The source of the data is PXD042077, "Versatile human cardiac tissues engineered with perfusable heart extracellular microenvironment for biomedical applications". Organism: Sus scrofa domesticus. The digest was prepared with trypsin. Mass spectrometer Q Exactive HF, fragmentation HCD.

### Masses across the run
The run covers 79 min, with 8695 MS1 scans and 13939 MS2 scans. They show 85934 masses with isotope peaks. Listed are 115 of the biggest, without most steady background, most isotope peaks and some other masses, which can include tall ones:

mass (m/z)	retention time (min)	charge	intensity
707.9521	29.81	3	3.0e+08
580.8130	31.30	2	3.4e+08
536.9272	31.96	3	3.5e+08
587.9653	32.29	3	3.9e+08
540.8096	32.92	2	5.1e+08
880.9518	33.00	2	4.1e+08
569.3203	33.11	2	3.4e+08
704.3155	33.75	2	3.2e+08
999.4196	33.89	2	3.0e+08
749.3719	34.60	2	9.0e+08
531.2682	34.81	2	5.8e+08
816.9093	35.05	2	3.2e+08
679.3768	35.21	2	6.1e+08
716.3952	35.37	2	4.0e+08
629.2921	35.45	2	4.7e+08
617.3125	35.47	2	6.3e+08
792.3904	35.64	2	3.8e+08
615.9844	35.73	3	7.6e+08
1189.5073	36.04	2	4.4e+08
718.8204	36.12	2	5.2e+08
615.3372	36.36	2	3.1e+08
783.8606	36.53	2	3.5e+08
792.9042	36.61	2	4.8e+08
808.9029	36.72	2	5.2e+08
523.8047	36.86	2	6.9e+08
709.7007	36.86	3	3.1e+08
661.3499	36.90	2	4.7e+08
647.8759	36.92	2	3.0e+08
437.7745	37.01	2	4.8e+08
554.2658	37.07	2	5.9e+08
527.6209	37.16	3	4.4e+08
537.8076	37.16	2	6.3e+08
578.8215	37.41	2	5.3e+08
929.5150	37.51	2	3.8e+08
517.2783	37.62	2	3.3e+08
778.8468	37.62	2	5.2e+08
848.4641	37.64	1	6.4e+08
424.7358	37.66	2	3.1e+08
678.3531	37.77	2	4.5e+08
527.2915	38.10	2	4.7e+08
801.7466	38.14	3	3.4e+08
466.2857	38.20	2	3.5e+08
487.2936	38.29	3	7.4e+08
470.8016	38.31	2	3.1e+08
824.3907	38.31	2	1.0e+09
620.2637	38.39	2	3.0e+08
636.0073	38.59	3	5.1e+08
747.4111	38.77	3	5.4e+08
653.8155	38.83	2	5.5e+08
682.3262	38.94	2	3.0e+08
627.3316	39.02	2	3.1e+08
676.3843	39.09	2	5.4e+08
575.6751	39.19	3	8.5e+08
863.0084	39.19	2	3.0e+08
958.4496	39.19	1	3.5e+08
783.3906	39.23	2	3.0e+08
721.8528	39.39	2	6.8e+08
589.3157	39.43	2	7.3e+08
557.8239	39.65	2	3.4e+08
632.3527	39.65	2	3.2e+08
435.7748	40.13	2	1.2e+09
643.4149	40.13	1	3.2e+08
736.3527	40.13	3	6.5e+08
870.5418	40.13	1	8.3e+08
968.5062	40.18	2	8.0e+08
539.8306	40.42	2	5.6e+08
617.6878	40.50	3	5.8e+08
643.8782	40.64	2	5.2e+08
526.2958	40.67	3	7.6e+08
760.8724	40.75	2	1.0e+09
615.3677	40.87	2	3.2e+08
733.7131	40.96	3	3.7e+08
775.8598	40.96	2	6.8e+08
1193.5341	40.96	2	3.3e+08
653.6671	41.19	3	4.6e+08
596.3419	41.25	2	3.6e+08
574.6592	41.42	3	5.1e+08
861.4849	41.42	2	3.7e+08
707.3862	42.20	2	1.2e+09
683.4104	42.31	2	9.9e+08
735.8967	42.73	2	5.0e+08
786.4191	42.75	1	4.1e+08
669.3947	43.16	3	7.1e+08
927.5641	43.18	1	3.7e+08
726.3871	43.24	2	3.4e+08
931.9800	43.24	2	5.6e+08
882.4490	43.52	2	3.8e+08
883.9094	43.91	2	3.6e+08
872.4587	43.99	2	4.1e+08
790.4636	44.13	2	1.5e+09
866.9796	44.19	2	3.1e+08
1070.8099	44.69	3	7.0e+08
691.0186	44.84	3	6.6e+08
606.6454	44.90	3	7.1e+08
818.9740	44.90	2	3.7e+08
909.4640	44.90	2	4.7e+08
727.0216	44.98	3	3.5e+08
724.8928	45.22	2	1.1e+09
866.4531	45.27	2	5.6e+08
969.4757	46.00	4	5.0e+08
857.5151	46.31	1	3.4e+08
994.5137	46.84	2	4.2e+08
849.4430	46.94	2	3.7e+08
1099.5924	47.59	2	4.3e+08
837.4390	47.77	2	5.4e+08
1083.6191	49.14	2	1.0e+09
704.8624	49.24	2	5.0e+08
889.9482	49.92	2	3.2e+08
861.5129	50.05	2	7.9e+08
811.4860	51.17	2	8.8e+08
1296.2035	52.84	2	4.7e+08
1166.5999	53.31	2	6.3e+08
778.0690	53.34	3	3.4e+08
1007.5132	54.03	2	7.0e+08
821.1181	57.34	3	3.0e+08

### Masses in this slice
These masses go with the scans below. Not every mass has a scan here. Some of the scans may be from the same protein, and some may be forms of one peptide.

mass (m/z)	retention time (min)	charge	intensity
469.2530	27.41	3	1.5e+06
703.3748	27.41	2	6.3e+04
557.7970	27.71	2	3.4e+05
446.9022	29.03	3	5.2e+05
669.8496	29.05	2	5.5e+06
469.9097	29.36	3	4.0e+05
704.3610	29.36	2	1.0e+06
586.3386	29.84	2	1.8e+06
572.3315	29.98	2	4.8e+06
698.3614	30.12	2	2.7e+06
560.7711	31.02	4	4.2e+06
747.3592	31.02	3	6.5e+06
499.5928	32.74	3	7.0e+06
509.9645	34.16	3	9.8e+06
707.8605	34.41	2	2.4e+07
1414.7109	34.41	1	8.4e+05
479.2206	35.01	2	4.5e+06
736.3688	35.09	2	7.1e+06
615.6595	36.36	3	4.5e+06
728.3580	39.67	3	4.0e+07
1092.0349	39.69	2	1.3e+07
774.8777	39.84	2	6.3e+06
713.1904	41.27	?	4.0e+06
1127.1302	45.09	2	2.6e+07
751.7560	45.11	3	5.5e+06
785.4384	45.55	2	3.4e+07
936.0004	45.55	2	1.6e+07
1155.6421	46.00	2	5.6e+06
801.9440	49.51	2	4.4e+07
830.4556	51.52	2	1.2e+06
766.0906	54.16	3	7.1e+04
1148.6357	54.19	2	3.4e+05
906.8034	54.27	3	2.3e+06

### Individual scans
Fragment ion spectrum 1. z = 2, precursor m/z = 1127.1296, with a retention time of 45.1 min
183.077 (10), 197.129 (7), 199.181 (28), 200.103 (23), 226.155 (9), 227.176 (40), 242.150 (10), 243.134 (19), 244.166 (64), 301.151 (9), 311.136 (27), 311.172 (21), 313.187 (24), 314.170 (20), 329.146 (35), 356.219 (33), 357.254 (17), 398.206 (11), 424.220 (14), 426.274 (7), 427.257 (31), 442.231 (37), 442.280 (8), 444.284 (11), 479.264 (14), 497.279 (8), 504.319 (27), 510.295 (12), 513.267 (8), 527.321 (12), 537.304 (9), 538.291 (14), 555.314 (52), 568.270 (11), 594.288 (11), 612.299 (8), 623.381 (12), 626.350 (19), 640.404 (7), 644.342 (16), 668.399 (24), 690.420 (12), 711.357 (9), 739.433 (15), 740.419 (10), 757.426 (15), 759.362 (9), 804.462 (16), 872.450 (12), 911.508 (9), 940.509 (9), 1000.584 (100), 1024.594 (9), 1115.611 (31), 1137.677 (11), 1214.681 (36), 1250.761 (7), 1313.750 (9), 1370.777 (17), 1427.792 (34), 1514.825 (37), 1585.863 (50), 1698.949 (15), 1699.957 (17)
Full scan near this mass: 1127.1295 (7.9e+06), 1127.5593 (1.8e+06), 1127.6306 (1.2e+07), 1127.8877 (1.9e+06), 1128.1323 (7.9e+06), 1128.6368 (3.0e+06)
Suggested sequence: LLEAQIASGGVVDPVNSVFLPK
ID confidence: very strong, 99%
Not ruled out: none
From: Desmoplakin (DSP, A0A8D1A3U5)
Peak identities:
197.129 internal PV
199.181 a2+
200.103 internal AQ
226.155 y2-H2O+
227.176 b2+
242.150 internal QI
243.134 internal LE
244.166 y2+
301.151 internal VNS
311.136 internal EAQ-H2O
311.172 internal PVN
313.187 internal AQI
314.170 internal LEA
329.146 internal EAQ
356.219 b3+
357.254 y3+
398.206 internal PVNS
427.257 b4+
442.231 internal LEAQ
504.319 y4+
527.321 a5+
537.304 b5-H2O+
538.291 b5-NH3+
555.314 b5+
640.404 a6+
644.342 internal PVNSVF
668.399 b6+
690.420 y6+
739.433 b7+
804.462 y7+
940.509 b10+
1000.584 y9+
1115.611 y10+
1214.681 y11+
1313.750 y12+
1370.777 y13+
1427.792 y14+
1514.825 y15+
1585.863 y16+
1698.949 y17+
1699.957 y17+ isotope

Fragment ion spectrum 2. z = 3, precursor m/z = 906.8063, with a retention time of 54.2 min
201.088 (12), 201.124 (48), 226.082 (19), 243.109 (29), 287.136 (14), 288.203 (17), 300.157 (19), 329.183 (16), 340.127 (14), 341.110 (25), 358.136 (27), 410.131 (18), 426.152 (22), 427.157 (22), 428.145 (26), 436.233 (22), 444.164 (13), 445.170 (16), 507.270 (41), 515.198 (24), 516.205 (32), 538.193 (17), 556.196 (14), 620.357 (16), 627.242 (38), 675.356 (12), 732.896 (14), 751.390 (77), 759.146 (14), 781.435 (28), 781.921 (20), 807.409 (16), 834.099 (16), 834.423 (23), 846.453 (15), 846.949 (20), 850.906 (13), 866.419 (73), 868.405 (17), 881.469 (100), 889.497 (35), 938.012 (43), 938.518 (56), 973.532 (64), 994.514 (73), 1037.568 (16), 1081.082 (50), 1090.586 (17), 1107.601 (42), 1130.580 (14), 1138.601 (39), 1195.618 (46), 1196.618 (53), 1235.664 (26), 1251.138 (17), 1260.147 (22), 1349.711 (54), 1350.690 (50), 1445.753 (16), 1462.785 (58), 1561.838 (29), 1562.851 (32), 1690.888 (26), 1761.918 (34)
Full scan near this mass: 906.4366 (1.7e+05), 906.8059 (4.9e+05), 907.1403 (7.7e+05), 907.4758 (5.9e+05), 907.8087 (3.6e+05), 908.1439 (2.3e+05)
Suggested sequence: SIQNDSQAIAEVLNQLKDMLANFR
ID confidence: very strong, 99%
Not ruled out: none
From: Desmoplakin (DSP, A0A8D1A3U5)
Peak identities:
201.088 internal AE
201.124 b2+
243.109 internal QN
287.136 internal SQA
300.157 internal AEV
329.183 b3+
358.136 internal QND
436.233 y3+
445.170 internal QNDS
507.270 y4+
620.357 y5+
675.356 y11++
751.390 y6+
781.435 y13++
866.419 y7+
881.469 y15++
938.012 y16++
938.518 y16++ isotope
973.532 y17++
994.514 y8+
1037.568 y18++
1081.082 y19++
1090.586 y9-NH3+
1107.601 y9+
1138.601 y20++
1195.618 y21++
1235.664 y10+
1251.138 y22-NH3++
1349.711 y11+
1445.753 y12-NH3+
1462.785 y12+
1561.838 y13+
1562.851 y13+ isotope
1690.888 y14+
1761.918 y15+

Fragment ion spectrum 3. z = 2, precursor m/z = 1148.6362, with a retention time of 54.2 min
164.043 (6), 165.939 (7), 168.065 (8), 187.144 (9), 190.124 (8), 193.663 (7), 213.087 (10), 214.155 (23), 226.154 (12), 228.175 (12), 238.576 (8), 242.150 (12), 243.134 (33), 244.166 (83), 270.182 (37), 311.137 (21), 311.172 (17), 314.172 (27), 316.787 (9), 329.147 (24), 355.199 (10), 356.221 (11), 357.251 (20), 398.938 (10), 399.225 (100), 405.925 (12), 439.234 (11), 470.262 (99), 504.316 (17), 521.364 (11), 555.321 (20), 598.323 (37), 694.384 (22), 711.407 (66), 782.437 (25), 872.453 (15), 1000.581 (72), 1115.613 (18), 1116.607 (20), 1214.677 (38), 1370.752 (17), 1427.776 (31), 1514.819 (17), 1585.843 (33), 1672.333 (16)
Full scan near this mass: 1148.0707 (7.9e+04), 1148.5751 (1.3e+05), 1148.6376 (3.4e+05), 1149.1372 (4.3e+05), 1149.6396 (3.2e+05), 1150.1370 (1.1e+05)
Relative to scan 1, the neutral mass is about 43.01 Da heavier. Recurring here: scan 1's y4+, y9+, y10+, y11+, y13+, y14+, y15+ and y16+. Shifted by that mass: that scan's b2+ to 270.182, b3+ to 399.225, b4+ to 470.262, b5+ to 598.323, b6+ to 711.407.
Suggested sequence: [Carbamyl]-LLEAQIASGGVVDPVNSVFLPK
ID confidence: strong, 90%
Not ruled out: none
From: Desmoplakin (DSP, A0A8D1A3U5)
Peak identities:
213.087 internal DP
214.155 internal QI-CO
226.154 y2-H2O+
242.150 internal QI
243.134 internal LE
244.166 y2+
270.182 b2+
311.137 internal EAQ-H2O
311.172 internal PVN
314.172 internal LEA
329.147 internal EAQ
357.251 y3+
399.225 b3+
470.262 b4+
504.316 y4+
598.323 b5+
694.384 b6-NH3+
711.407 b6+
782.437 b7+
1000.581 y9+
1115.613 y10+
1116.607 y10+ isotope
1214.677 y11+
1370.752 y13+
1427.776 y14+
1514.819 y15+
1585.843 y16+

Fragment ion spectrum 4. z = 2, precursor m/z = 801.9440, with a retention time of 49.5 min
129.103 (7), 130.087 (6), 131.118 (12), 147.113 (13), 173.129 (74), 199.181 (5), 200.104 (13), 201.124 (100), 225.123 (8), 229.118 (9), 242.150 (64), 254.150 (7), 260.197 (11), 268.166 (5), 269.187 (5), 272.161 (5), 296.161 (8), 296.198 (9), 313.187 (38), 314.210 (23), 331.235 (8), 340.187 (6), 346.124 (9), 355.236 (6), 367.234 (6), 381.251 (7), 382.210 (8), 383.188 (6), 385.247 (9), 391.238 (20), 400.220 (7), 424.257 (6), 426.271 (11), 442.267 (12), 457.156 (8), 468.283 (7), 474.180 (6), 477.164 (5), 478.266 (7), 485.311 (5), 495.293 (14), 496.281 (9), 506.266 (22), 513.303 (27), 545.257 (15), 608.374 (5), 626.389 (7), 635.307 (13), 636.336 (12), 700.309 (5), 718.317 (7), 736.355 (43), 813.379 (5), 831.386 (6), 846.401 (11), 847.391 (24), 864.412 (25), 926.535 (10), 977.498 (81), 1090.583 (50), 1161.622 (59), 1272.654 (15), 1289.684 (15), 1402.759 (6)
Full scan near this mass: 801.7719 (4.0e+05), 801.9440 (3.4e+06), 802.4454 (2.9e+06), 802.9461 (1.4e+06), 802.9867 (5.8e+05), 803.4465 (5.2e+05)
Suggested sequence: SLLQAILQTEDMLK
ID confidence: very strong, 99%
Not ruled out: none
From: Desmoplakin (DSP, A0A8D1A3U5)
Peak identities:
129.103 y1-H2O+
130.087 y1-NH3+
147.113 y1+
173.129 a2+
200.104 internal QA
201.124 b2+
242.150 internal LQ
260.197 y2+
296.198 b3-H2O+
313.187 internal LQA
314.210 b3+
346.124 internal TED
355.236 internal LLQ
391.238 y3+
424.257 b4-H2O+
426.271 internal LLQA
442.267 b4+
474.180 internal QTED
477.164 internal TEDM
485.311 a5+
495.293 b5-H2O+
496.281 b5-NH3+
506.266 y4+
513.303 b5+
608.374 b6-H2O+
626.389 b6+
635.307 y5+
636.336 y11-H2O++
736.355 y6+
846.401 y7-H2O+
847.391 y7-NH3+
864.412 y7+
977.498 y8+
1090.583 y9+
1161.622 y10+
1272.654 y11-NH3+
1289.684 y11+
1402.759 y12+

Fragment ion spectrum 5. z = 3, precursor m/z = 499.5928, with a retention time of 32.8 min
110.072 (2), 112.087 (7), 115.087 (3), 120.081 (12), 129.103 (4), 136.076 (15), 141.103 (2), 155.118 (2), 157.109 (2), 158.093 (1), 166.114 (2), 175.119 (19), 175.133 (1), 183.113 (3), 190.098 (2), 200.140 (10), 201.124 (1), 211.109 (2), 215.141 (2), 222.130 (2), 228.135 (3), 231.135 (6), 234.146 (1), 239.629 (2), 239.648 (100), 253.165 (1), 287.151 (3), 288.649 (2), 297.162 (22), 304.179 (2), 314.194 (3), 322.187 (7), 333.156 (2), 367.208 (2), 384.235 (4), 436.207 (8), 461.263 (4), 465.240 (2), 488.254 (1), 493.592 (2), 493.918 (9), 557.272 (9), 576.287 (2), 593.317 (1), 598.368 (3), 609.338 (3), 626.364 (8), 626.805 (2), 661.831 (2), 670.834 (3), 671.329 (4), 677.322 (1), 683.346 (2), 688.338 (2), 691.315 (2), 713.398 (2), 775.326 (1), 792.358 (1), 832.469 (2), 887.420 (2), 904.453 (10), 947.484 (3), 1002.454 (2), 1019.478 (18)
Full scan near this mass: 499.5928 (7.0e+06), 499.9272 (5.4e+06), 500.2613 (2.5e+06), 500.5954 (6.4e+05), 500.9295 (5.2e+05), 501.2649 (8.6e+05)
Suggested sequence: NLRLEYDDFRR
ID confidence: very strong, 99%
Not ruled out: none
From: Desmoplakin (DSP, A0A8D1A3U5)
Peak identities:
112.087 imm R-NH3
120.081 imm F
136.076 imm Y
157.109 y1-H2O+
158.093 y1-NH3+
166.114 y2++
175.119 y1+
200.140 a2+
211.109 b2-NH3+
228.135 b2+
231.135 y3-NH3++
239.648 y3++
288.649 y4-NH3++
297.162 y4++
304.179 internal FR
314.194 y2-NH3+
367.208 b3-NH3+
384.235 b3+
436.207 y6++
461.263 y3-NH3+
493.592 parent-H2O+++
493.918 parent-NH3+++
557.272 y8++
576.287 y4-NH3+
593.317 y4+
598.368 a5+
609.338 b5-NH3+
626.364 b5+
626.805 y9-NH3++
661.831 b10++
683.346 y10-NH3++
691.315 y5-NH3+
887.420 b7-NH3+
904.453 b7+
1002.454 b8-NH3+
1019.478 b8+

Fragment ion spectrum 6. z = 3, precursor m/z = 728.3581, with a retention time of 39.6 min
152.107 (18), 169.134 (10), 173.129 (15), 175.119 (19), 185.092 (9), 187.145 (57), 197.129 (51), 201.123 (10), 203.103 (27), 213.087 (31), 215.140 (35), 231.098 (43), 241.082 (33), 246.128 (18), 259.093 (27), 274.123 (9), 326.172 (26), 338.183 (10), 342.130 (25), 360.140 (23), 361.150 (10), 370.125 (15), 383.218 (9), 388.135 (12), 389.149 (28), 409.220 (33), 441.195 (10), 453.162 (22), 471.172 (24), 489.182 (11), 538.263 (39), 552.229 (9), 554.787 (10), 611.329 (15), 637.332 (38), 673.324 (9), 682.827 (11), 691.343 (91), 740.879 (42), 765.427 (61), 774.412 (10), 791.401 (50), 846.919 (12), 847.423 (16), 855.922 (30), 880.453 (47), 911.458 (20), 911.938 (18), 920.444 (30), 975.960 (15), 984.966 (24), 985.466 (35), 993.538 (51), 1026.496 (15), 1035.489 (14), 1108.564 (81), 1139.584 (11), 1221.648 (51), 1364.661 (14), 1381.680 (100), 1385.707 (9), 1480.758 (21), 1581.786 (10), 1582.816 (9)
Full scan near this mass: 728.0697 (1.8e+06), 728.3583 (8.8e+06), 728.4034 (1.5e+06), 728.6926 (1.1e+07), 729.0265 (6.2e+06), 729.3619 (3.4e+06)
Suggested sequence: LTEEETVC[Carbamidomethyl]LDLDKVEAYR
ID confidence: very strong, 99%
Not ruled out: none
From: Desmoplakin (DSP, A0A8D1A3U5)
Peak identities:
173.129 internal TV-CO
175.119 y1+
187.145 a2+
197.129 b2-H2O+
201.123 internal TV
203.103 internal TE-CO
213.087 internal TE-H2O
215.140 b2+
231.098 internal TE
241.082 internal EE-H2O
246.128 internal C[Carbamidomethyl]L-CO
259.093 internal EE
274.123 internal C[Carbamidomethyl]L
326.172 b3-H2O+
338.183 y2+
342.130 internal TEE-H2O
360.140 internal TEE
370.125 internal EEE-H2O
383.218 y6++
388.135 internal EEE
389.149 internal C[Carbamidomethyl]LD
409.220 y3+
489.182 internal TEEE
538.263 y4+
554.787 y9++
611.329 y10++
637.332 y5+
682.827 y11-NH3++
691.343 y11++
740.879 y12++
765.427 y6+
791.401 y13++
846.919 y14-H2O++
847.423 y14-H2O++ isotope
855.922 y14++
880.453 y7+
911.938 y15-NH3++
920.444 y15++
975.960 y16-H2O++
984.966 y16++
985.466 y16++ isotope
993.538 y8+
1035.489 y17++
1108.564 y9+
1221.648 y10+
1364.661 y11-NH3+
1381.680 y11+
1480.758 y12+
1581.786 y13+

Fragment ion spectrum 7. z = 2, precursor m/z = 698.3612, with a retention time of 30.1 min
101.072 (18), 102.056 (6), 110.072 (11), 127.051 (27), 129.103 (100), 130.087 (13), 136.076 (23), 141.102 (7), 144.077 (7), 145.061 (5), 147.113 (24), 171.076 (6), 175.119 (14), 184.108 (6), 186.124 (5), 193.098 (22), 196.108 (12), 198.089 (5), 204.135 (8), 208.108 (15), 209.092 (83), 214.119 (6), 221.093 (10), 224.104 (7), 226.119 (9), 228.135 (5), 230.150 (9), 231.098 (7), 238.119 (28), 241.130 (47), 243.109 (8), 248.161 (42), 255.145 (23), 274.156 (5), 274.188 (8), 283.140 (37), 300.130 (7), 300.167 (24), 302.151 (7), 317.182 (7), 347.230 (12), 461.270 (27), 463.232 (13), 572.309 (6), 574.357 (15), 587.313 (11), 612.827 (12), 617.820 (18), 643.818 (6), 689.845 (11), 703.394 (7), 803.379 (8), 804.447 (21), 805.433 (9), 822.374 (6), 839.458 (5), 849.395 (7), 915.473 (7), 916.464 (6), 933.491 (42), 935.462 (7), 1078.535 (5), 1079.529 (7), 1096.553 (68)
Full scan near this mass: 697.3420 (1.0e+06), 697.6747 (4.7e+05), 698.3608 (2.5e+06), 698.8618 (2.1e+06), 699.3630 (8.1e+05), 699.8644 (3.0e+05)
Suggested sequence: [Carbamidomethyl]-NKYETEINVTK
ID confidence: strong, 90%
Not ruled out: none
From: Desmoplakin (DSP, A0A8D1A3U5)
Peak identities:
102.056 imm E
129.103 y1-H2O+
130.087 y1-NH3+
136.076 imm Y
144.077 a1+
147.113 y1+
186.124 internal NV-CO
214.119 internal NV
228.135 internal IN
230.150 y2-H2O+
231.098 internal ET
248.161 y2+
283.140 b2-NH3+
300.167 b2+
347.230 y3+
461.270 y4+
463.232 b3+
574.357 y5+
612.827 y10++
689.845 parent-NH3++
703.394 y6+
804.447 y7+
915.473 y8-H2O+
916.464 y8-NH3+
933.491 y8+
1078.535 y9-H2O+
1079.529 y9-NH3+
1096.553 y9+

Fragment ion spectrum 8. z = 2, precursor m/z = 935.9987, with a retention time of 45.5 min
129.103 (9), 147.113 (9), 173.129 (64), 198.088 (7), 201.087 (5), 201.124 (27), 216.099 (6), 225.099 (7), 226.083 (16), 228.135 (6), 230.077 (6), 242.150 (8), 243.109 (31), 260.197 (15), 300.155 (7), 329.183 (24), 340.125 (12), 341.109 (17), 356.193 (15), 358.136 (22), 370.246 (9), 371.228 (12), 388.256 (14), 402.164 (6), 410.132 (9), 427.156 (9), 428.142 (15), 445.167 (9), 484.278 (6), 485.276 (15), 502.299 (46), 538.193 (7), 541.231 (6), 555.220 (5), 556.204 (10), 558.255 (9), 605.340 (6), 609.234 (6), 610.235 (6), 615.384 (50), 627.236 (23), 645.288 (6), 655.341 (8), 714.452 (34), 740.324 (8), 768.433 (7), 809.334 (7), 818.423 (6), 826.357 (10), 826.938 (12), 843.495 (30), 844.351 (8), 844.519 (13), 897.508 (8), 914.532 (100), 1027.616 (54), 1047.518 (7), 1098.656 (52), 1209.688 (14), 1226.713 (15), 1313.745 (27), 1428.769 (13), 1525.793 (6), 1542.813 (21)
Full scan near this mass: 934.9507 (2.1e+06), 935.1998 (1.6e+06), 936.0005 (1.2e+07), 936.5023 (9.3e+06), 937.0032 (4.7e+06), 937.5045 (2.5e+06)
Relative to scan 2, the neutral mass is about 847.41 Da lighter. The peaks in common include that scan's b2+ and b3+. Shifted by that mass: that scan's y10+ to 388.256 (y3+ here), y11+ to 502.299 (y4+ here), y12+ to 615.384 (y5+ here).
Suggested sequence: SIQNDSQAIAEVLNQLK
ID confidence: very strong, 99%
Not ruled out: none
From: Desmoplakin (DSP, A0A8D1A3U5)
Peak identities:
129.103 y1-H2O+
147.113 y1+
173.129 a2+
198.088 internal SQ-H2O
201.087 internal AE
201.124 b2+
216.099 internal SQ
228.135 internal LN
230.077 internal ND
242.150 internal IQ
243.109 internal QN
260.197 y2+
300.155 internal AEV
329.183 b3+
356.193 internal IQN
358.136 internal QND
370.246 y3-H2O+
371.228 y3-NH3+
388.256 y3+
402.164 internal DSQA
445.167 internal QNDS
485.276 y4-NH3+
502.299 y4+
541.231 b5-NH3+
558.255 b5+
605.340 y11-NH3++
615.384 y5+
645.288 b6+
714.452 y6+
826.938 y15-H2O++
843.495 y7+
897.508 y8-NH3+
914.532 y8+
1027.616 y9+
1098.656 y10+
1209.688 y11-NH3+
1226.713 y11+
1313.745 y12+
1428.769 y13+
1525.793 y14-NH3+
1542.813 y14+

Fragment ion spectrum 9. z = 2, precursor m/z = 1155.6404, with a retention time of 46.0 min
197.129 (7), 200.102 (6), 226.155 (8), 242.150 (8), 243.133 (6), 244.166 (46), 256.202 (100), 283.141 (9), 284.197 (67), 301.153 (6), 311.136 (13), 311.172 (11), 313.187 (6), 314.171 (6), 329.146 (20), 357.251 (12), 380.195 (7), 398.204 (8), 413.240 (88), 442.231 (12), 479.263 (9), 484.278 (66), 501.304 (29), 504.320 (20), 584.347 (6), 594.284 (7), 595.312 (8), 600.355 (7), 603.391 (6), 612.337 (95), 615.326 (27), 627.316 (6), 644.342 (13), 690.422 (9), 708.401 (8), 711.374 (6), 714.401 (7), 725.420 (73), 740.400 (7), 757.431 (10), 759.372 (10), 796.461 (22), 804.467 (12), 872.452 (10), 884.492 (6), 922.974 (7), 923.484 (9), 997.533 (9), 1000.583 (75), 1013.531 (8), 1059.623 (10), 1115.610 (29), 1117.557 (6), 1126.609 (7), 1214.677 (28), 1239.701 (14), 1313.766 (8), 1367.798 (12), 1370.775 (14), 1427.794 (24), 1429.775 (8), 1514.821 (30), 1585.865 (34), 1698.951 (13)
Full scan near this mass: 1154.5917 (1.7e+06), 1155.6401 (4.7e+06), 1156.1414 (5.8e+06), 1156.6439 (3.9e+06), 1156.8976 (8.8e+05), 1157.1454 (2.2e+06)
Compared with scan 1, the neutral mass is about 57.02 Da heavier. Shared peaks include that scan's y10+, y11+, y12+, y13+, y14+, y15+, y16+ and y17+. Shifted by that mass: that scan's b2+ to 284.197, b3+ to 413.240, b4+ to 484.278, b5+ to 612.337, b6+ to 725.420.
Suggested sequence: [Carbamidomethyl]-LLEAQIASGGVVDPVNSVFLPK
ID confidence: moderate, 75%
Not ruled out: none
From: Desmoplakin (DSP, A0A8D1A3U5), if the peptide is right
Peak identities:
197.129 internal PV
200.102 internal AQ
226.155 y2-H2O+
242.150 internal QI
243.133 internal LE
244.166 y2+
256.202 a2+
283.141 internal VNS-H2O
284.197 b2+
301.153 internal VNS
311.136 internal EAQ-H2O
311.172 internal PVN
313.187 internal AQI
314.171 internal LEA
329.146 internal EAQ
357.251 y3+
398.204 internal PVNS
413.240 b3+
442.231 internal LEAQ
484.278 b4+
504.320 y4+
595.312 b5-NH3+
603.391 y5+
612.337 b5+
644.342 internal PVNSVF
690.422 y6+
708.401 b6-NH3+
714.401 y14++
725.420 b6+
796.461 b7+
804.467 y7+
923.484 b9-NH3+
997.533 b10+
1000.583 y9+
1115.610 y10+
1214.677 y11+
1313.766 y12+
1370.775 y13+
1427.794 y14+
1514.821 y15+
1585.865 y16+
1698.951 y17+

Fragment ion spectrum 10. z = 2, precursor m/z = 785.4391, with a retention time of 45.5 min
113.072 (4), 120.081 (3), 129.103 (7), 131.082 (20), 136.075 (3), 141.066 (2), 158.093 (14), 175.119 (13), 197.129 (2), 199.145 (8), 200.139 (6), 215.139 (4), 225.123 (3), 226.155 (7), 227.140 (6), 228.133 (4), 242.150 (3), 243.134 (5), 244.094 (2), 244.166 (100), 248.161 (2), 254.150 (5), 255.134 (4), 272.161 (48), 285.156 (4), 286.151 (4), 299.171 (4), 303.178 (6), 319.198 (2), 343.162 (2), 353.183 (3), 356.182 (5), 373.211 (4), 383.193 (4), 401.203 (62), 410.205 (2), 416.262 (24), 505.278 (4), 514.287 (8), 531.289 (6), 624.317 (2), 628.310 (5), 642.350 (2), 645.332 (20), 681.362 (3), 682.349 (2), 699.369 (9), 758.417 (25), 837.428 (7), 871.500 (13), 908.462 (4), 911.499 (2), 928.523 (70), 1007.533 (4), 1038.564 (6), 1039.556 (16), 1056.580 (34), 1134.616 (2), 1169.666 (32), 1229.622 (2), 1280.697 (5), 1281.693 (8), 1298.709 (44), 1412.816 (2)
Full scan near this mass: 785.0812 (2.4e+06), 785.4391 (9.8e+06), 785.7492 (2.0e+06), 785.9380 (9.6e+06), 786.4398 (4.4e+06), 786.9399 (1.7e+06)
Suggested sequence: [Carbamidomethyl]-TLELQGLINDLQR
ID confidence: weak, 45%
Not ruled out: none
From: Desmoplakin (DSP, A0A8D1A3U5), if the peptide is right
Peak identities:
131.082 a1+
158.093 y1-NH3+
175.119 y1+
200.139 internal IN-CO
215.139 internal LE-CO
225.123 internal LE-H2O
228.133 internal IN
242.150 internal LQ
243.134 internal LE
244.166 a2+
254.150 b2-H2O+
272.161 b2+
286.151 y2-NH3+
299.171 internal LQG
303.178 y2+
343.162 internal IND
373.211 a3+
383.193 b3-H2O+
401.203 b3+
416.262 y3+
514.287 b4+
531.289 y4+
628.310 y5-NH3+
642.350 b5+
645.332 y5+
681.362 b6-H2O+
699.369 b6+
758.417 y6+
871.500 y7+
911.499 y8-NH3+
928.523 y8+
1038.564 y9-H2O+
1039.556 y9-NH3+
1056.580 y9+
1169.666 y10+
1280.697 y11-H2O+
1281.693 y11-NH3+
1298.709 y11+

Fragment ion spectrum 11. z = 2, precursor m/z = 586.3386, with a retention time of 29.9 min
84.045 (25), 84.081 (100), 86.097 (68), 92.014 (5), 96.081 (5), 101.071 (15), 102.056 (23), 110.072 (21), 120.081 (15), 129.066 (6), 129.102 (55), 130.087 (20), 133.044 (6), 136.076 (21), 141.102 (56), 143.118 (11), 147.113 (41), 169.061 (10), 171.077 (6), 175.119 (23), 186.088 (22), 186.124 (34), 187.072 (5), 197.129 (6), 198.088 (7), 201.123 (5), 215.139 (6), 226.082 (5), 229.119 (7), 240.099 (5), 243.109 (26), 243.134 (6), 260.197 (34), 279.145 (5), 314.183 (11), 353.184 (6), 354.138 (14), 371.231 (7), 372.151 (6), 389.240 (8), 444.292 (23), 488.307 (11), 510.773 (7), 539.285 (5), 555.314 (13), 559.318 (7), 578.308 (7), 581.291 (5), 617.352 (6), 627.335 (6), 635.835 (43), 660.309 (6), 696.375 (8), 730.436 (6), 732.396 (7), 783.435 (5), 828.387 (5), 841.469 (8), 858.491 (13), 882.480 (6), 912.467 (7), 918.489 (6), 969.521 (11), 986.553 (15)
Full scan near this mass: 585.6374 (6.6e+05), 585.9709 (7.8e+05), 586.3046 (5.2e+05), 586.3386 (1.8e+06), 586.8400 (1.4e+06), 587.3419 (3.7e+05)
Suggested sequence: [Carbamidomethyl]-KQQLEVELK
ID confidence: moderate, 70%
Not ruled out: K[Carbamidomethyl]QQLEVELK - very weak, 20%
These differ only in where the modification sits.
From: Desmoplakin (DSP, A0A8D1A3U5)
Peak identities (first sequence):
84.045 imm E-H2O
84.081 imm K-NH3
86.097 imm L/I
101.071 imm Q
102.056 imm E
129.102 y1-H2O+
130.087 y1-NH3+
147.113 y1+
186.124 b1+
260.197 y2+
314.183 b2+
371.231 y3-H2O+
389.240 y3+
488.307 y4+
617.352 y5+
730.436 y6+
783.435 b6+
841.469 y7-NH3+
858.491 y7+
969.521 y8-NH3+
986.553 y8+

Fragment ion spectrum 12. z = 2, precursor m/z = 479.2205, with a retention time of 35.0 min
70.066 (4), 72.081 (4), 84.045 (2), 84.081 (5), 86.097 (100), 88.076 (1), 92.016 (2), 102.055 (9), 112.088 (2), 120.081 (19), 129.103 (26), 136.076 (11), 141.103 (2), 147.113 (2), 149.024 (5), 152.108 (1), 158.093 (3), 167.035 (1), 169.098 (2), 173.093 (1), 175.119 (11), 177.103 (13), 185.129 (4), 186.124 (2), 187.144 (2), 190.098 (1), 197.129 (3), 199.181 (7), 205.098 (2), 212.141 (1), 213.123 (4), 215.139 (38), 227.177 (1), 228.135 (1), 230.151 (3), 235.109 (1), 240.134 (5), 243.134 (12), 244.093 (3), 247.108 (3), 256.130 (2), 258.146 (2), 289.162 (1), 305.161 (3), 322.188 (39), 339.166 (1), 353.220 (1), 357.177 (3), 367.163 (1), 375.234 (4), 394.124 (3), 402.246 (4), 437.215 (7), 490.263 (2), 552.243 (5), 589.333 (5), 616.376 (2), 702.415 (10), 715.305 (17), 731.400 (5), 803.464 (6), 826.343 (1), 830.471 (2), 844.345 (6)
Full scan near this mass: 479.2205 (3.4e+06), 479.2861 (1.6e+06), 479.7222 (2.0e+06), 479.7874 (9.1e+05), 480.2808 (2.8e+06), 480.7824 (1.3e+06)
Suggested sequence: LEYDDFR
ID confidence: very strong, 99%
Not ruled out: none
From: Desmoplakin (DSP, A0A8D1A3U5)
Peak identities:
84.045 imm E-H2O
86.097 imm L/I
102.055 imm E
112.088 imm R-NH3
120.081 imm F
136.076 imm Y
158.093 y1-NH3+
175.119 y1+
215.139 a2+
243.134 b2+
305.161 y2-NH3+
322.188 y2+
394.124 internal YDD
437.215 y3+
552.243 y4+
715.305 y5+
826.343 y6-H2O+
844.345 y6+

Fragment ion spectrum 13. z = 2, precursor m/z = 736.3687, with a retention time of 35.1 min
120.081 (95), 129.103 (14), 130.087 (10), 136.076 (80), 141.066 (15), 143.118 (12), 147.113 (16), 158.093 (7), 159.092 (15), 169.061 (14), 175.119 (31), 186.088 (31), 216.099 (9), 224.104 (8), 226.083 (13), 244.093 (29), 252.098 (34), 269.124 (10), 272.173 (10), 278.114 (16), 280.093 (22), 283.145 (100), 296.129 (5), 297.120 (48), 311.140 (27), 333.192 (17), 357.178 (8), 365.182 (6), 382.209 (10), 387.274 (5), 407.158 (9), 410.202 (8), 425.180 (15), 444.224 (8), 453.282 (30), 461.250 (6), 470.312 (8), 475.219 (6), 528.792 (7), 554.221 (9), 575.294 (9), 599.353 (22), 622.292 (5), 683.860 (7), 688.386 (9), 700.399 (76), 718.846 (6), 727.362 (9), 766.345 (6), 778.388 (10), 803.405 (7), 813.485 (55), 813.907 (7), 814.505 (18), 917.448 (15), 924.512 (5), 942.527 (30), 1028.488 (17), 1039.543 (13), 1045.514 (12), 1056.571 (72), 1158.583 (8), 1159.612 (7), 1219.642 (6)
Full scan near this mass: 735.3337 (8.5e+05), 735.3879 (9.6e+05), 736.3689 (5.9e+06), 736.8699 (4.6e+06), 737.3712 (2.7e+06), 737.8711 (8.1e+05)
Suggested sequence: [Carbamidomethyl]-QQIQNDLNQWK
ID confidence: moderate, 75%
Not ruled out: none
From: Desmoplakin (DSP, A0A8D1A3U5), if the peptide is right
Peak identities:
129.103 y1-H2O+
130.087 y1-NH3+
147.113 y1+
158.093 a1+
159.092 imm W
186.088 b1+
297.120 b2-NH3+
333.192 y2+
410.202 b3-NH3+
444.224 y3-NH3+
461.250 y3+
575.294 y4+
727.362 parent-H2O++
766.345 b6-H2O+
803.405 y6+
917.448 y7+
1028.488 y8-NH3+
1045.514 y8+
1158.583 y9+

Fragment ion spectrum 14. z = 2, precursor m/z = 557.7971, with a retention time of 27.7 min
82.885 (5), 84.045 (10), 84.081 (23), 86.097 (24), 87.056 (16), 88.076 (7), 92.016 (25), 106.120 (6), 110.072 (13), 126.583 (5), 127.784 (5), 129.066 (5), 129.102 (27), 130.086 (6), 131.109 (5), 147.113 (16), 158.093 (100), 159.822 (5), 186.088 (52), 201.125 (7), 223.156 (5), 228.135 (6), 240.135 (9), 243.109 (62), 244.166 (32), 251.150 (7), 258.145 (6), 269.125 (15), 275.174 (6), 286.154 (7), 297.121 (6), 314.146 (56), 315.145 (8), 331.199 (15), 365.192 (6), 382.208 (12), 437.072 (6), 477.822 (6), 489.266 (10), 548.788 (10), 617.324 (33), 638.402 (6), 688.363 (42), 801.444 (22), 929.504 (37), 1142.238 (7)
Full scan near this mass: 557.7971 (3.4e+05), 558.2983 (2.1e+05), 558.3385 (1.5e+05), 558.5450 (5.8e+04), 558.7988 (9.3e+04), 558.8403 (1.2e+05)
Suggested sequence: [Carbamidomethyl]-GAGAIAGASASPK
ID confidence: moderate, 70%
Not ruled out: none
From: Desmoplakin (DSP, A0A8D1A3U5), if the peptide is right
Peak identities:
84.081 imm K-NH3
86.097 imm L/I
87.056 a1+
129.066 internal AG
129.102 y1-H2O+
130.086 y1-NH3+
147.113 y1+
158.093 a2+
186.088 b2+
243.109 b3+
244.166 y2+
286.154 a4+
314.146 b4+
331.199 y3+
489.266 y5+
548.788 parent-H2O++
617.324 y7+
688.363 y8+
801.444 y9+
929.504 y11+

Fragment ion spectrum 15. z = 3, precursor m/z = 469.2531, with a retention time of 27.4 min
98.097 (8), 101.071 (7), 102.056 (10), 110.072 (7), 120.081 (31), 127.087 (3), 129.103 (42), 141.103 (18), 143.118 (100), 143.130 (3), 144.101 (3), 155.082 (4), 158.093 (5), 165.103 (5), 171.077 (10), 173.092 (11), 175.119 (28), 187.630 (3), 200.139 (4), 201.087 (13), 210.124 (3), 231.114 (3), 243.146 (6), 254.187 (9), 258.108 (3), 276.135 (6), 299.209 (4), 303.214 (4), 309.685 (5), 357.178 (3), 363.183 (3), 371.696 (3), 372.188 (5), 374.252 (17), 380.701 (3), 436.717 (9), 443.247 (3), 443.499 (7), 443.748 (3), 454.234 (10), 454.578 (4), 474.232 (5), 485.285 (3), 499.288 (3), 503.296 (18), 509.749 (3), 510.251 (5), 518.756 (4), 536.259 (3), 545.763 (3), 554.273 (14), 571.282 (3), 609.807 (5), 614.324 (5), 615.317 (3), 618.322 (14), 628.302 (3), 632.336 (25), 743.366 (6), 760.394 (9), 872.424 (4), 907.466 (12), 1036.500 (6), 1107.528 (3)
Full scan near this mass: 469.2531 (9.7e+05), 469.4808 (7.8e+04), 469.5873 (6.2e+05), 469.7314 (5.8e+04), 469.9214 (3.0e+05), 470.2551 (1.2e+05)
Suggested sequence: [Carbamidomethyl]-LKAEFQEEAKR
ID confidence: strong, 90%
Not ruled out: none
From: Desmoplakin (DSP, A0A8D1A3U5)
Peak identities:
101.071 imm Q
102.056 imm E
120.081 imm F
141.103 b2-H2O++
143.118 a1+
158.093 y1-NH3+
173.092 internal AE-CO
175.119 y1+
187.630 y3++
200.139 internal KA
201.087 internal AE
243.146 y4-H2O++
258.108 internal QE
276.135 internal FQ
299.209 b2+
303.214 y2+
371.696 y6-H2O++
372.188 y6-NH3++
374.252 y3+
380.701 y6++
454.234 y7++
485.285 y4-H2O+
499.288 b4+
503.296 y4+
509.749 y8-H2O++
510.251 y8-NH3++
518.756 y8++
545.763 y9-NH3++
554.273 y9++
609.807 y10-NH3++
614.324 y5-H2O+
615.317 y5-NH3+
618.322 y10++
632.336 y5+
743.366 y6-NH3+
760.394 y6+
907.466 y7+
1036.500 y8+
1107.528 y9+

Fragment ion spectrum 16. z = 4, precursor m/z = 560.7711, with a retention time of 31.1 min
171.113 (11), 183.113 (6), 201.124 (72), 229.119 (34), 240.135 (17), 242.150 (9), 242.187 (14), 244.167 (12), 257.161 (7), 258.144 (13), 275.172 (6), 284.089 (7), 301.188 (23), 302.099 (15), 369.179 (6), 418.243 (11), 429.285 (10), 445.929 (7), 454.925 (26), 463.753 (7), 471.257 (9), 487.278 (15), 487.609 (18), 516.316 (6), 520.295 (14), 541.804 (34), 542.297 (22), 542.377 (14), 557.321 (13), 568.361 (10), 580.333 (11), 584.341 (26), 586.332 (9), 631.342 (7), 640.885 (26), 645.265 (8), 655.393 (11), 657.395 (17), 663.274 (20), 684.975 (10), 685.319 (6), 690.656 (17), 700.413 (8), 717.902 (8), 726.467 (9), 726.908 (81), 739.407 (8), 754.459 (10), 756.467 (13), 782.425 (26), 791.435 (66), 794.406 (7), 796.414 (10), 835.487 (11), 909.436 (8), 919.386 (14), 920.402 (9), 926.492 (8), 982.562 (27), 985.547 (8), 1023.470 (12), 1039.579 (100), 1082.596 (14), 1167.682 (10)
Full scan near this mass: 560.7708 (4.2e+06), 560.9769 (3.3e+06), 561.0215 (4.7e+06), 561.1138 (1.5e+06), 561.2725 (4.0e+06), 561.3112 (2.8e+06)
Suggested sequence: AVEDRFDQQKNDYDQLQK
ID confidence: strong, 90%
Not ruled out: none
From: Desmoplakin (DSP, A0A8D1A3U5)
Peak identities:
171.113 b2+
257.161 y2-H2O+
258.144 y2-NH3+
275.172 y2+
516.316 y4+
631.342 y5+
690.656 y16+++
794.406 y6+
909.436 y7+
1023.470 y8+
Probable second peptide in the scan: VEGDLKGPEVDIKGPK (3+, m/z 560.98): b2+ 229.119, y2+ 244.167, y3+ 301.188, y4+ 429.285, y6+ 657.395, y7+ 756.467, y9+ 982.562, y10+ 1039.579, y11+ 1167.682

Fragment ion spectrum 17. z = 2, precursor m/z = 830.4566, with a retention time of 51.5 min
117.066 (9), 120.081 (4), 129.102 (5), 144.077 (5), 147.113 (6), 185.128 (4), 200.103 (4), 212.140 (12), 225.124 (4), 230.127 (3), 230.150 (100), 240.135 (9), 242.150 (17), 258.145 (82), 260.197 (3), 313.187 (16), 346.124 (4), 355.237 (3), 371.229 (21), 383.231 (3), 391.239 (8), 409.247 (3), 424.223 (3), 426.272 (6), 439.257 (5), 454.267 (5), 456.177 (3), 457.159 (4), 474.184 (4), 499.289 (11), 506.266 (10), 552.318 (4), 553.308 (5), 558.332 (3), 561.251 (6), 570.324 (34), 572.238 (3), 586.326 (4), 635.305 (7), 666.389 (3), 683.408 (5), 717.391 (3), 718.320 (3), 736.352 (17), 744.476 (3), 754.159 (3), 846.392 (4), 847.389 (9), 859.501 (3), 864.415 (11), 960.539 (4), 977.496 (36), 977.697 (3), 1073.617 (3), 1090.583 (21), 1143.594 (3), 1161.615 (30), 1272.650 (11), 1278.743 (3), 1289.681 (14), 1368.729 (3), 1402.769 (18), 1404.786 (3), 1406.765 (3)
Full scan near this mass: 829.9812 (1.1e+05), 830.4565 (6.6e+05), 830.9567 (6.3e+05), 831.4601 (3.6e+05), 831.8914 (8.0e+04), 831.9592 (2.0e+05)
Against scan 4, the neutral mass is about 57.03 Da heavier. Shared peaks include that scan's y5+, y6+, y7+, y8+, y9+, y10+, y11+ and y12+. Shifted by that mass: scan 4's b2+ to 258.145, b3+ to 371.229, b4+ to 499.289, b5+ to 570.324, b6+ to 683.408.
Suggested sequence: [Carbamidomethyl]-SLLQAILQTEDMLK
ID confidence: weak, 60%
Not ruled out: none
From: Desmoplakin (DSP, A0A8D1A3U5), if the peptide is right
Peak identities:
117.066 a1+
129.102 y1-H2O+
147.113 y1+
185.128 internal AI
200.103 internal QA
230.150 a2+
240.135 b2-H2O+
242.150 internal LQ
258.145 b2+
260.197 y2+
313.187 internal LQA
346.124 internal TED
355.237 internal LLQ
371.229 b3+
391.239 y3+
426.272 internal LLQA
474.184 internal QTED
499.289 b4+
506.266 y4+
552.318 b5-H2O+
570.324 b5+
635.305 y5+
666.389 b6-NH3+
683.408 b6+
736.352 y6+
847.389 y7-NH3+
864.415 y7+
977.496 y8+
1090.583 y9+
1161.615 y10+
1272.650 y11-NH3+
1289.681 y11+
1402.769 y12+

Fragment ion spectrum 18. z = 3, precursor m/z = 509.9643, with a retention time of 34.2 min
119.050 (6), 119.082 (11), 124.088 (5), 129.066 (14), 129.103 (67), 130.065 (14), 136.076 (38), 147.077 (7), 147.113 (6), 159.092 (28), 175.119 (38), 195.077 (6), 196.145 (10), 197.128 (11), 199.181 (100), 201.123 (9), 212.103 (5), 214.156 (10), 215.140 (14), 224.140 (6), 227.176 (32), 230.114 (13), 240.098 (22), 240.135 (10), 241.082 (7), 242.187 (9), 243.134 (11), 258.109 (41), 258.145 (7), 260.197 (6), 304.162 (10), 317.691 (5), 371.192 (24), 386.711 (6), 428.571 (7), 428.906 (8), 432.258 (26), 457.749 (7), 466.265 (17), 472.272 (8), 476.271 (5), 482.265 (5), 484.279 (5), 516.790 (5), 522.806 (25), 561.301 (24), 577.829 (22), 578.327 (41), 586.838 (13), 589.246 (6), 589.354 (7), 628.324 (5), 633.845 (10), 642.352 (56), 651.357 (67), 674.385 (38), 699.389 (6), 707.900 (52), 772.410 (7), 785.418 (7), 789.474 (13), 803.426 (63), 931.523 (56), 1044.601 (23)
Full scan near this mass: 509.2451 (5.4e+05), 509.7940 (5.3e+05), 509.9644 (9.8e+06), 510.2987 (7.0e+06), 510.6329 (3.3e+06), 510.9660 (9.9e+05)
Suggested sequence: LLEQIKELEKER
ID confidence: very strong, 99%
Not ruled out: none
From: Desmoplakin (DSP, A0A8D1A3U5)
Peak identities:
175.119 y1+
199.181 a2+
215.140 internal LE-CO
227.176 b2+
230.114 internal EQ-CO
240.098 internal EQ-H2O
240.135 internal KE-H2O
242.187 internal IK
243.134 internal LE
258.109 internal EQ
258.145 internal KE
304.162 y2+
371.192 internal LEQ
432.258 y3+
457.749 y7-NH3++
466.265 y7++
472.272 y11+++
484.279 b4+
522.806 y8++
561.301 y4+
577.829 y9-H2O++
578.327 y9-NH3++
586.838 y9++
642.352 y10-H2O++
651.357 y10++
674.385 y5+
699.389 y11-NH3++
707.900 y11++
785.418 y6-H2O+
803.426 y6+
931.523 y7+
1044.601 y8+

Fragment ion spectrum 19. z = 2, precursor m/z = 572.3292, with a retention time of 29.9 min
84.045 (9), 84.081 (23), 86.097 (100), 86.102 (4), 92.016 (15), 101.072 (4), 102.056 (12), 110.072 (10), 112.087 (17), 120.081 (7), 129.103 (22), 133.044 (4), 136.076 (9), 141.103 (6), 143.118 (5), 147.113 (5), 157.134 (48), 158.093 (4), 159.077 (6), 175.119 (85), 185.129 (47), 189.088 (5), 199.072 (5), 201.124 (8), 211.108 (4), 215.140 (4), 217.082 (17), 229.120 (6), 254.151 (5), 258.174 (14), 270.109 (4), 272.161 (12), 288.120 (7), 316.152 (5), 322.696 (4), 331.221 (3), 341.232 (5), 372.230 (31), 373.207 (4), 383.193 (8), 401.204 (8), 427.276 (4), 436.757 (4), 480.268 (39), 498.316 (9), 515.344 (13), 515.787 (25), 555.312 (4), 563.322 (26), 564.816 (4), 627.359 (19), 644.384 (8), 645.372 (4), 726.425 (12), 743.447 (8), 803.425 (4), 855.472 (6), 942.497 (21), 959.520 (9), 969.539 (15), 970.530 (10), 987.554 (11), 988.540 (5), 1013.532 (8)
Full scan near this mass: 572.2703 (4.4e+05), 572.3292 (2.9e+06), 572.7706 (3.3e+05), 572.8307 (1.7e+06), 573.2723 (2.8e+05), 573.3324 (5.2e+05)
Suggested sequence: LASEVEALRR
ID confidence: very strong, 99%
Not ruled out: none
From: Desmoplakin (DSP, A0A8D1A3U5)
Peak identities:
84.045 imm E-H2O
86.097 imm L/I
102.056 imm E
112.087 imm R-NH3
157.134 a2+
158.093 y1-NH3+
159.077 internal AS
175.119 y1+
185.129 b2+
189.088 internal SE-CO
199.072 internal SE-H2O
201.124 internal EV-CO
211.108 internal EV-H2O
217.082 internal SE
229.120 internal EV
254.151 b3-H2O+
270.109 internal ASE-H2O
272.161 b3+
288.120 internal ASE
316.152 internal SEV
322.696 y5++
331.221 y2+
341.232 internal ALR
372.230 y6++
373.207 a4+
383.193 b4-H2O+
401.204 b4+
427.276 y3-NH3+
480.268 y8++
498.316 y4-NH3+
515.344 y4+
515.787 y9++
563.322 parent-H2O++
627.359 y5-NH3+
644.384 y5+
726.425 y6-NH3+
743.447 y6+
855.472 y7-NH3+
942.497 y8-NH3+
959.520 y8+
969.539 b9+
1013.532 y9-NH3+

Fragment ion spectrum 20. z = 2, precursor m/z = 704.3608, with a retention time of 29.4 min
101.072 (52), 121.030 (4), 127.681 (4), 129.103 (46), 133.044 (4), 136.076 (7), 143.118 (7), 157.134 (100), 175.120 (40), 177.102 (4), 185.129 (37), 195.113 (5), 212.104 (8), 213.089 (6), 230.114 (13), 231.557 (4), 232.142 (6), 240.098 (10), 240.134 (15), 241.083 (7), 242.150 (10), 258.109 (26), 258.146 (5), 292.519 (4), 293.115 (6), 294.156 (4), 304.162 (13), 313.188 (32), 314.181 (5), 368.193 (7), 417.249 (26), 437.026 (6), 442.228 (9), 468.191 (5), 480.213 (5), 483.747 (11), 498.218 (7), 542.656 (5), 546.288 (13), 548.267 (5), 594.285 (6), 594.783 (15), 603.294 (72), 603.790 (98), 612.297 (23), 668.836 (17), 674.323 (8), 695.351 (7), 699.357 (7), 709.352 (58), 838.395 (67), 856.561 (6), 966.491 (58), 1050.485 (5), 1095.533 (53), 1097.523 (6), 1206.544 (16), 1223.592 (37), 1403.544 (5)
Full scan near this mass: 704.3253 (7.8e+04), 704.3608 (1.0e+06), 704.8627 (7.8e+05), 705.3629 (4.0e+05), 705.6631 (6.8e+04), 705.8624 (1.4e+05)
Suggested sequence: AIQEKEYEIER
ID confidence: very strong, 99%
Not ruled out: none
From: Desmoplakin (DSP, A0A8D1A3U5)
Peak identities:
101.072 imm Q
136.076 imm Y
157.134 a2+
175.120 y1+
185.129 b2+
230.114 internal QE-CO
240.098 internal QE-H2O
240.134 internal EK-H2O
242.150 internal IQ
258.109 internal QE
258.146 internal EK
293.115 internal EY
304.162 y2+
313.188 b3+
417.249 y3+
442.228 b4+
483.747 y7++
546.288 y4+
548.267 y8++
603.294 y9-H2O++
603.790 y9-NH3++
612.297 y9++
668.836 y10++
695.351 parent-H2O++
699.357 b6+
709.352 y5+
838.395 y6+
966.491 y7+
1095.533 y8+
1223.592 y9+

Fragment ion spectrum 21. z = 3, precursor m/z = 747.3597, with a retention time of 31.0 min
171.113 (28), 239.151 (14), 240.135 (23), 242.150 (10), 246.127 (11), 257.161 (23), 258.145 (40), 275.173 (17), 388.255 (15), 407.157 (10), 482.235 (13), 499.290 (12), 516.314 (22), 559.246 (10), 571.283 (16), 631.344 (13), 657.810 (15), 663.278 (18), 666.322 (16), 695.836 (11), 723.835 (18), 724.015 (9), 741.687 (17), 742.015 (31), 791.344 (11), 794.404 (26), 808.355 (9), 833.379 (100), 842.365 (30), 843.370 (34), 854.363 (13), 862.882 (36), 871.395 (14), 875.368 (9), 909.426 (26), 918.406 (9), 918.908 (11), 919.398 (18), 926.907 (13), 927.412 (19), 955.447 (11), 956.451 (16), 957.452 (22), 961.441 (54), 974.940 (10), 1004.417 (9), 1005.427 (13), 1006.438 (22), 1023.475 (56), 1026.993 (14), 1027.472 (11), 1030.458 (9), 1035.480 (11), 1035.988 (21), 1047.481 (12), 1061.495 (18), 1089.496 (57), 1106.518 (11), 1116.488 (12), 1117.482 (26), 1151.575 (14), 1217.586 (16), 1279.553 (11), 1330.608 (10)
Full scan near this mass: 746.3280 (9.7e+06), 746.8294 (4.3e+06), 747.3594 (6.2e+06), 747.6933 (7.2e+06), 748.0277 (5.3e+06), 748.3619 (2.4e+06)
The same neutral mass as scan 16, in a different charge state and at about the same time. Shared peaks include scan 16's b2+, y2+, y4+, y5+, y6+, y7+ and y8+.
Suggested sequence: AVEDRFDQQKNDYDQLQK
ID confidence: very strong, 99%
Not ruled out: none
From: Desmoplakin (DSP, A0A8D1A3U5)
Peak identities:
171.113 b2+
242.150 internal QL
257.161 y2-H2O+
258.145 y2-NH3+
275.173 y2+
388.255 y3+
407.157 internal YDQ
499.290 y4-NH3+
516.314 y4+
571.283 b5+
631.344 y5+
657.810 b11-NH3++
666.322 b11++
695.836 y11-NH3++
723.835 b12++
741.687 parent-NH3+++
742.015 parent-NH3+++ isotope
794.404 y6+
833.379 b7+
854.363 b14-NH3++
862.882 b14++
909.426 y7+
926.907 b15++
927.412 b15++ isotope
961.441 b8+
974.940 b16-NH3++
1023.475 y8+
1035.480 y16++
1035.988 y16++ isotope
1047.481 b17++
1061.495 a9+
1089.496 b9+
1151.575 y9+
1217.586 b10+

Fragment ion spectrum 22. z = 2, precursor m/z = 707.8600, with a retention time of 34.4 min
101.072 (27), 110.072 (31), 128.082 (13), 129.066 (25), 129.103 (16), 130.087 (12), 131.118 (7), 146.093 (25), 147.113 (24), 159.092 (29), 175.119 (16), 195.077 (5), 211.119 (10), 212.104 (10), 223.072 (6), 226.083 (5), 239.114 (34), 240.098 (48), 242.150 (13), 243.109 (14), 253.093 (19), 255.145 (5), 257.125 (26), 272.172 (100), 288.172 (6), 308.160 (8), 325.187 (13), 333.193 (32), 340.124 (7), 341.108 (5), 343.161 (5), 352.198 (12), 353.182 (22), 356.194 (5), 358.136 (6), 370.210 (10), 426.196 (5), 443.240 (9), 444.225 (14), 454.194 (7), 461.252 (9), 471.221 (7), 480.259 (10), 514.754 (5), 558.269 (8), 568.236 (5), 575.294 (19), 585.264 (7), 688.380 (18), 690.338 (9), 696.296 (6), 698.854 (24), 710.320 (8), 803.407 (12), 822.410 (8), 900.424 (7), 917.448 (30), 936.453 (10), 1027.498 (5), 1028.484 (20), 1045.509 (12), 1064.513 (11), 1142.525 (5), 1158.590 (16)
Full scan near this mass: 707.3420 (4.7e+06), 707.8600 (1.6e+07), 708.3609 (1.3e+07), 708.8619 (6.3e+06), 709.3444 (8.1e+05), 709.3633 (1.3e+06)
Suggested sequence: QQIQNDLNQWK
ID confidence: very strong, 99%
Not ruled out: none
From: Desmoplakin (DSP, A0A8D1A3U5)
Peak identities:
101.072 a1+
129.103 y1-H2O+
130.087 y1-NH3+
147.113 y1+
159.092 imm W
239.114 b2-H2O+
240.098 b2-NH3+
242.150 internal QI
243.109 internal QN
257.125 b2+
333.193 y2+
343.161 internal NDL
352.198 b3-H2O+
353.182 b3-NH3+
356.194 internal IQN
358.136 internal QND
370.210 b3+
443.240 y3-H2O+
444.225 y3-NH3+
461.252 y3+
471.221 internal IQND
480.259 b4-H2O+
558.269 y4-NH3+
575.294 y4+
688.380 y5+
698.854 parent-H2O++
803.407 y6+
822.410 b7-H2O+
900.424 y7-NH3+
917.448 y7+
936.453 b8-H2O+
1027.498 y8-H2O+
1028.484 y8-NH3+
1045.509 y8+
1064.513 b9-H2O+
1158.590 y9+

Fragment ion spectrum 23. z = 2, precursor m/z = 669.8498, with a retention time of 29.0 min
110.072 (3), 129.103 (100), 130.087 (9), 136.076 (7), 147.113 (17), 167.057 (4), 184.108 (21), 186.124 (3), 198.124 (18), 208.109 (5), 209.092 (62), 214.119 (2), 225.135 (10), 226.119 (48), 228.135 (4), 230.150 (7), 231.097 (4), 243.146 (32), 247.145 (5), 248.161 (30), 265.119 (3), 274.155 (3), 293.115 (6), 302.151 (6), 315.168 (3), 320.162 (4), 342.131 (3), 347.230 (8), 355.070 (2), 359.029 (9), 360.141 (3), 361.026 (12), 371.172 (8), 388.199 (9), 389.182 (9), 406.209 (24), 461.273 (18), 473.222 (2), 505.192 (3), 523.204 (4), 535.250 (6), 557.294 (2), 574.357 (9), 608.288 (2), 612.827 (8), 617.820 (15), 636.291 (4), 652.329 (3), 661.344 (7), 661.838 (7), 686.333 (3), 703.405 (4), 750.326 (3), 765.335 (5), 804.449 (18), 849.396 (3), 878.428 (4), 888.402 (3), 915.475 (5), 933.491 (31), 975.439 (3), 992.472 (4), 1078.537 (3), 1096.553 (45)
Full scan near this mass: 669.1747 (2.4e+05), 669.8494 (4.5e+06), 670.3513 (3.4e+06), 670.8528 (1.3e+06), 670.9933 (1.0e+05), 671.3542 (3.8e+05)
Relative to scan 7, the neutral mass is about 57.02 Da lighter. The peaks in common include that scan's y3+, y4+, y5+, y6+, y7+, y8+, y9+ and y10++. Shifted by that mass: that scan's b2+ to 243.146, b3+ to 406.209.
Suggested sequence: NKYETEINVTK
ID confidence: very strong, 99%
Not ruled out: none
From: Desmoplakin (DSP, A0A8D1A3U5)
Peak identities:
129.103 y1-H2O+
130.087 y1-NH3+
136.076 imm Y
147.113 y1+
186.124 internal NV-CO
214.119 internal NV
225.135 b2-H2O+
226.119 b2-NH3+
228.135 internal IN
230.150 y2-H2O+
231.097 internal ET
243.146 b2+
248.161 y2+
265.119 internal YE-CO
293.115 internal YE
315.168 internal NVT
342.131 internal ETE-H2O
347.230 y3+
360.141 internal ETE
388.199 b3-H2O+
389.182 b3-NH3+
406.209 b3+
461.273 y4+
473.222 internal ETEI
523.204 internal YETE
535.250 b4+
574.357 y5+
612.827 y10++
703.405 y6+
804.449 y7+
878.428 b7+
915.475 y8-H2O+
933.491 y8+
975.439 b8-NH3+
992.472 b8+
1078.537 y9-H2O+
1096.553 y9+

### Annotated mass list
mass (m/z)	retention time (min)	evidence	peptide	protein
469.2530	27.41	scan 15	[Carbamidomethyl]-LKAEFQEEAKR	DSP
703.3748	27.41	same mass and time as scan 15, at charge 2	[Carbamidomethyl]-LKAEFQEEAKR	DSP
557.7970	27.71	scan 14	[Carbamidomethyl]-GAGAIAGASASPK (uncertain)	DSP, if the peptide is right
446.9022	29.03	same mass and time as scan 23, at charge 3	NKYETEINVTK	DSP
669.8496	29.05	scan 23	NKYETEINVTK	DSP
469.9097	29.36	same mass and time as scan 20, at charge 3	AIQEKEYEIER	DSP
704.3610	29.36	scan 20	AIQEKEYEIER	DSP
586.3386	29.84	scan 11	[Carbamidomethyl]-KQQLEVELK (site uncertain)	DSP
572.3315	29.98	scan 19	LASEVEALRR	DSP
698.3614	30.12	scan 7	[Carbamidomethyl]-NKYETEINVTK	DSP
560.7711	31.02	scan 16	AVEDRFDQQKNDYDQLQK	DSP
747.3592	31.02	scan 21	AVEDRFDQQKNDYDQLQK	DSP
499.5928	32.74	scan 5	NLRLEYDDFRR	DSP
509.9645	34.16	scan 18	LLEQIKELEKER	DSP
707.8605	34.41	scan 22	QQIQNDLNQWK	DSP
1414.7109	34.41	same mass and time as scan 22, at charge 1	QQIQNDLNQWK	DSP
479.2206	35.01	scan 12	LEYDDFR	DSP
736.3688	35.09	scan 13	[Carbamidomethyl]-QQIQNDLNQWK (uncertain)	DSP, if the peptide is right
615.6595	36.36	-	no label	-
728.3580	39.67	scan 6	LTEEETVC[Carbamidomethyl]LDLDKVEAYR	DSP
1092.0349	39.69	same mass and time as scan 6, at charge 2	LTEEETVC[Carbamidomethyl]LDLDKVEAYR	DSP
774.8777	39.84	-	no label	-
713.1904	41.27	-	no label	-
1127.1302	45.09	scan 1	LLEAQIASGGVVDPVNSVFLPK	DSP
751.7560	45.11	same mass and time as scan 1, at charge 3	LLEAQIASGGVVDPVNSVFLPK	DSP
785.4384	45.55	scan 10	[Carbamidomethyl]-TLELQGLINDLQR (only a guess)	DSP, if the peptide is right
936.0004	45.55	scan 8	SIQNDSQAIAEVLNQLK	DSP
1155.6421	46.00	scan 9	[Carbamidomethyl]-LLEAQIASGGVVDPVNSVFLPK (uncertain)	DSP, if the peptide is right
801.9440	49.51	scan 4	SLLQAILQTEDMLK	DSP
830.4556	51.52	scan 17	[Carbamidomethyl]-SLLQAILQTEDMLK (uncertain)	DSP, if the peptide is right
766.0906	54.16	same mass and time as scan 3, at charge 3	[Carbamyl]-LLEAQIASGGVVDPVNSVFLPK	DSP
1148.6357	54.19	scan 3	[Carbamyl]-LLEAQIASGGVVDPVNSVFLPK	DSP
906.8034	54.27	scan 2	SIQNDSQAIAEVLNQLKDMLANFR	DSP

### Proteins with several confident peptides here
- Scans 1, 2, 3, 4, 5, 6, 7, 8, 11, 12, 15, 16, 18, 19, 20, 21, 22 and 23: 15 peptides of Desmoplakin (DSP, A0A8D1A3U5). These scans cover residues 423-434, 720-743, 781-794, 800-817, 1136-1153, 1172-1182, 1217-1227, 1297-1305, 1339-1349, 1666-1675, 1735-1745, 1867-1877 and 2133-2154 of its 2883 residues. Scans 9, 10, 13, 14 and 17 may belong here too.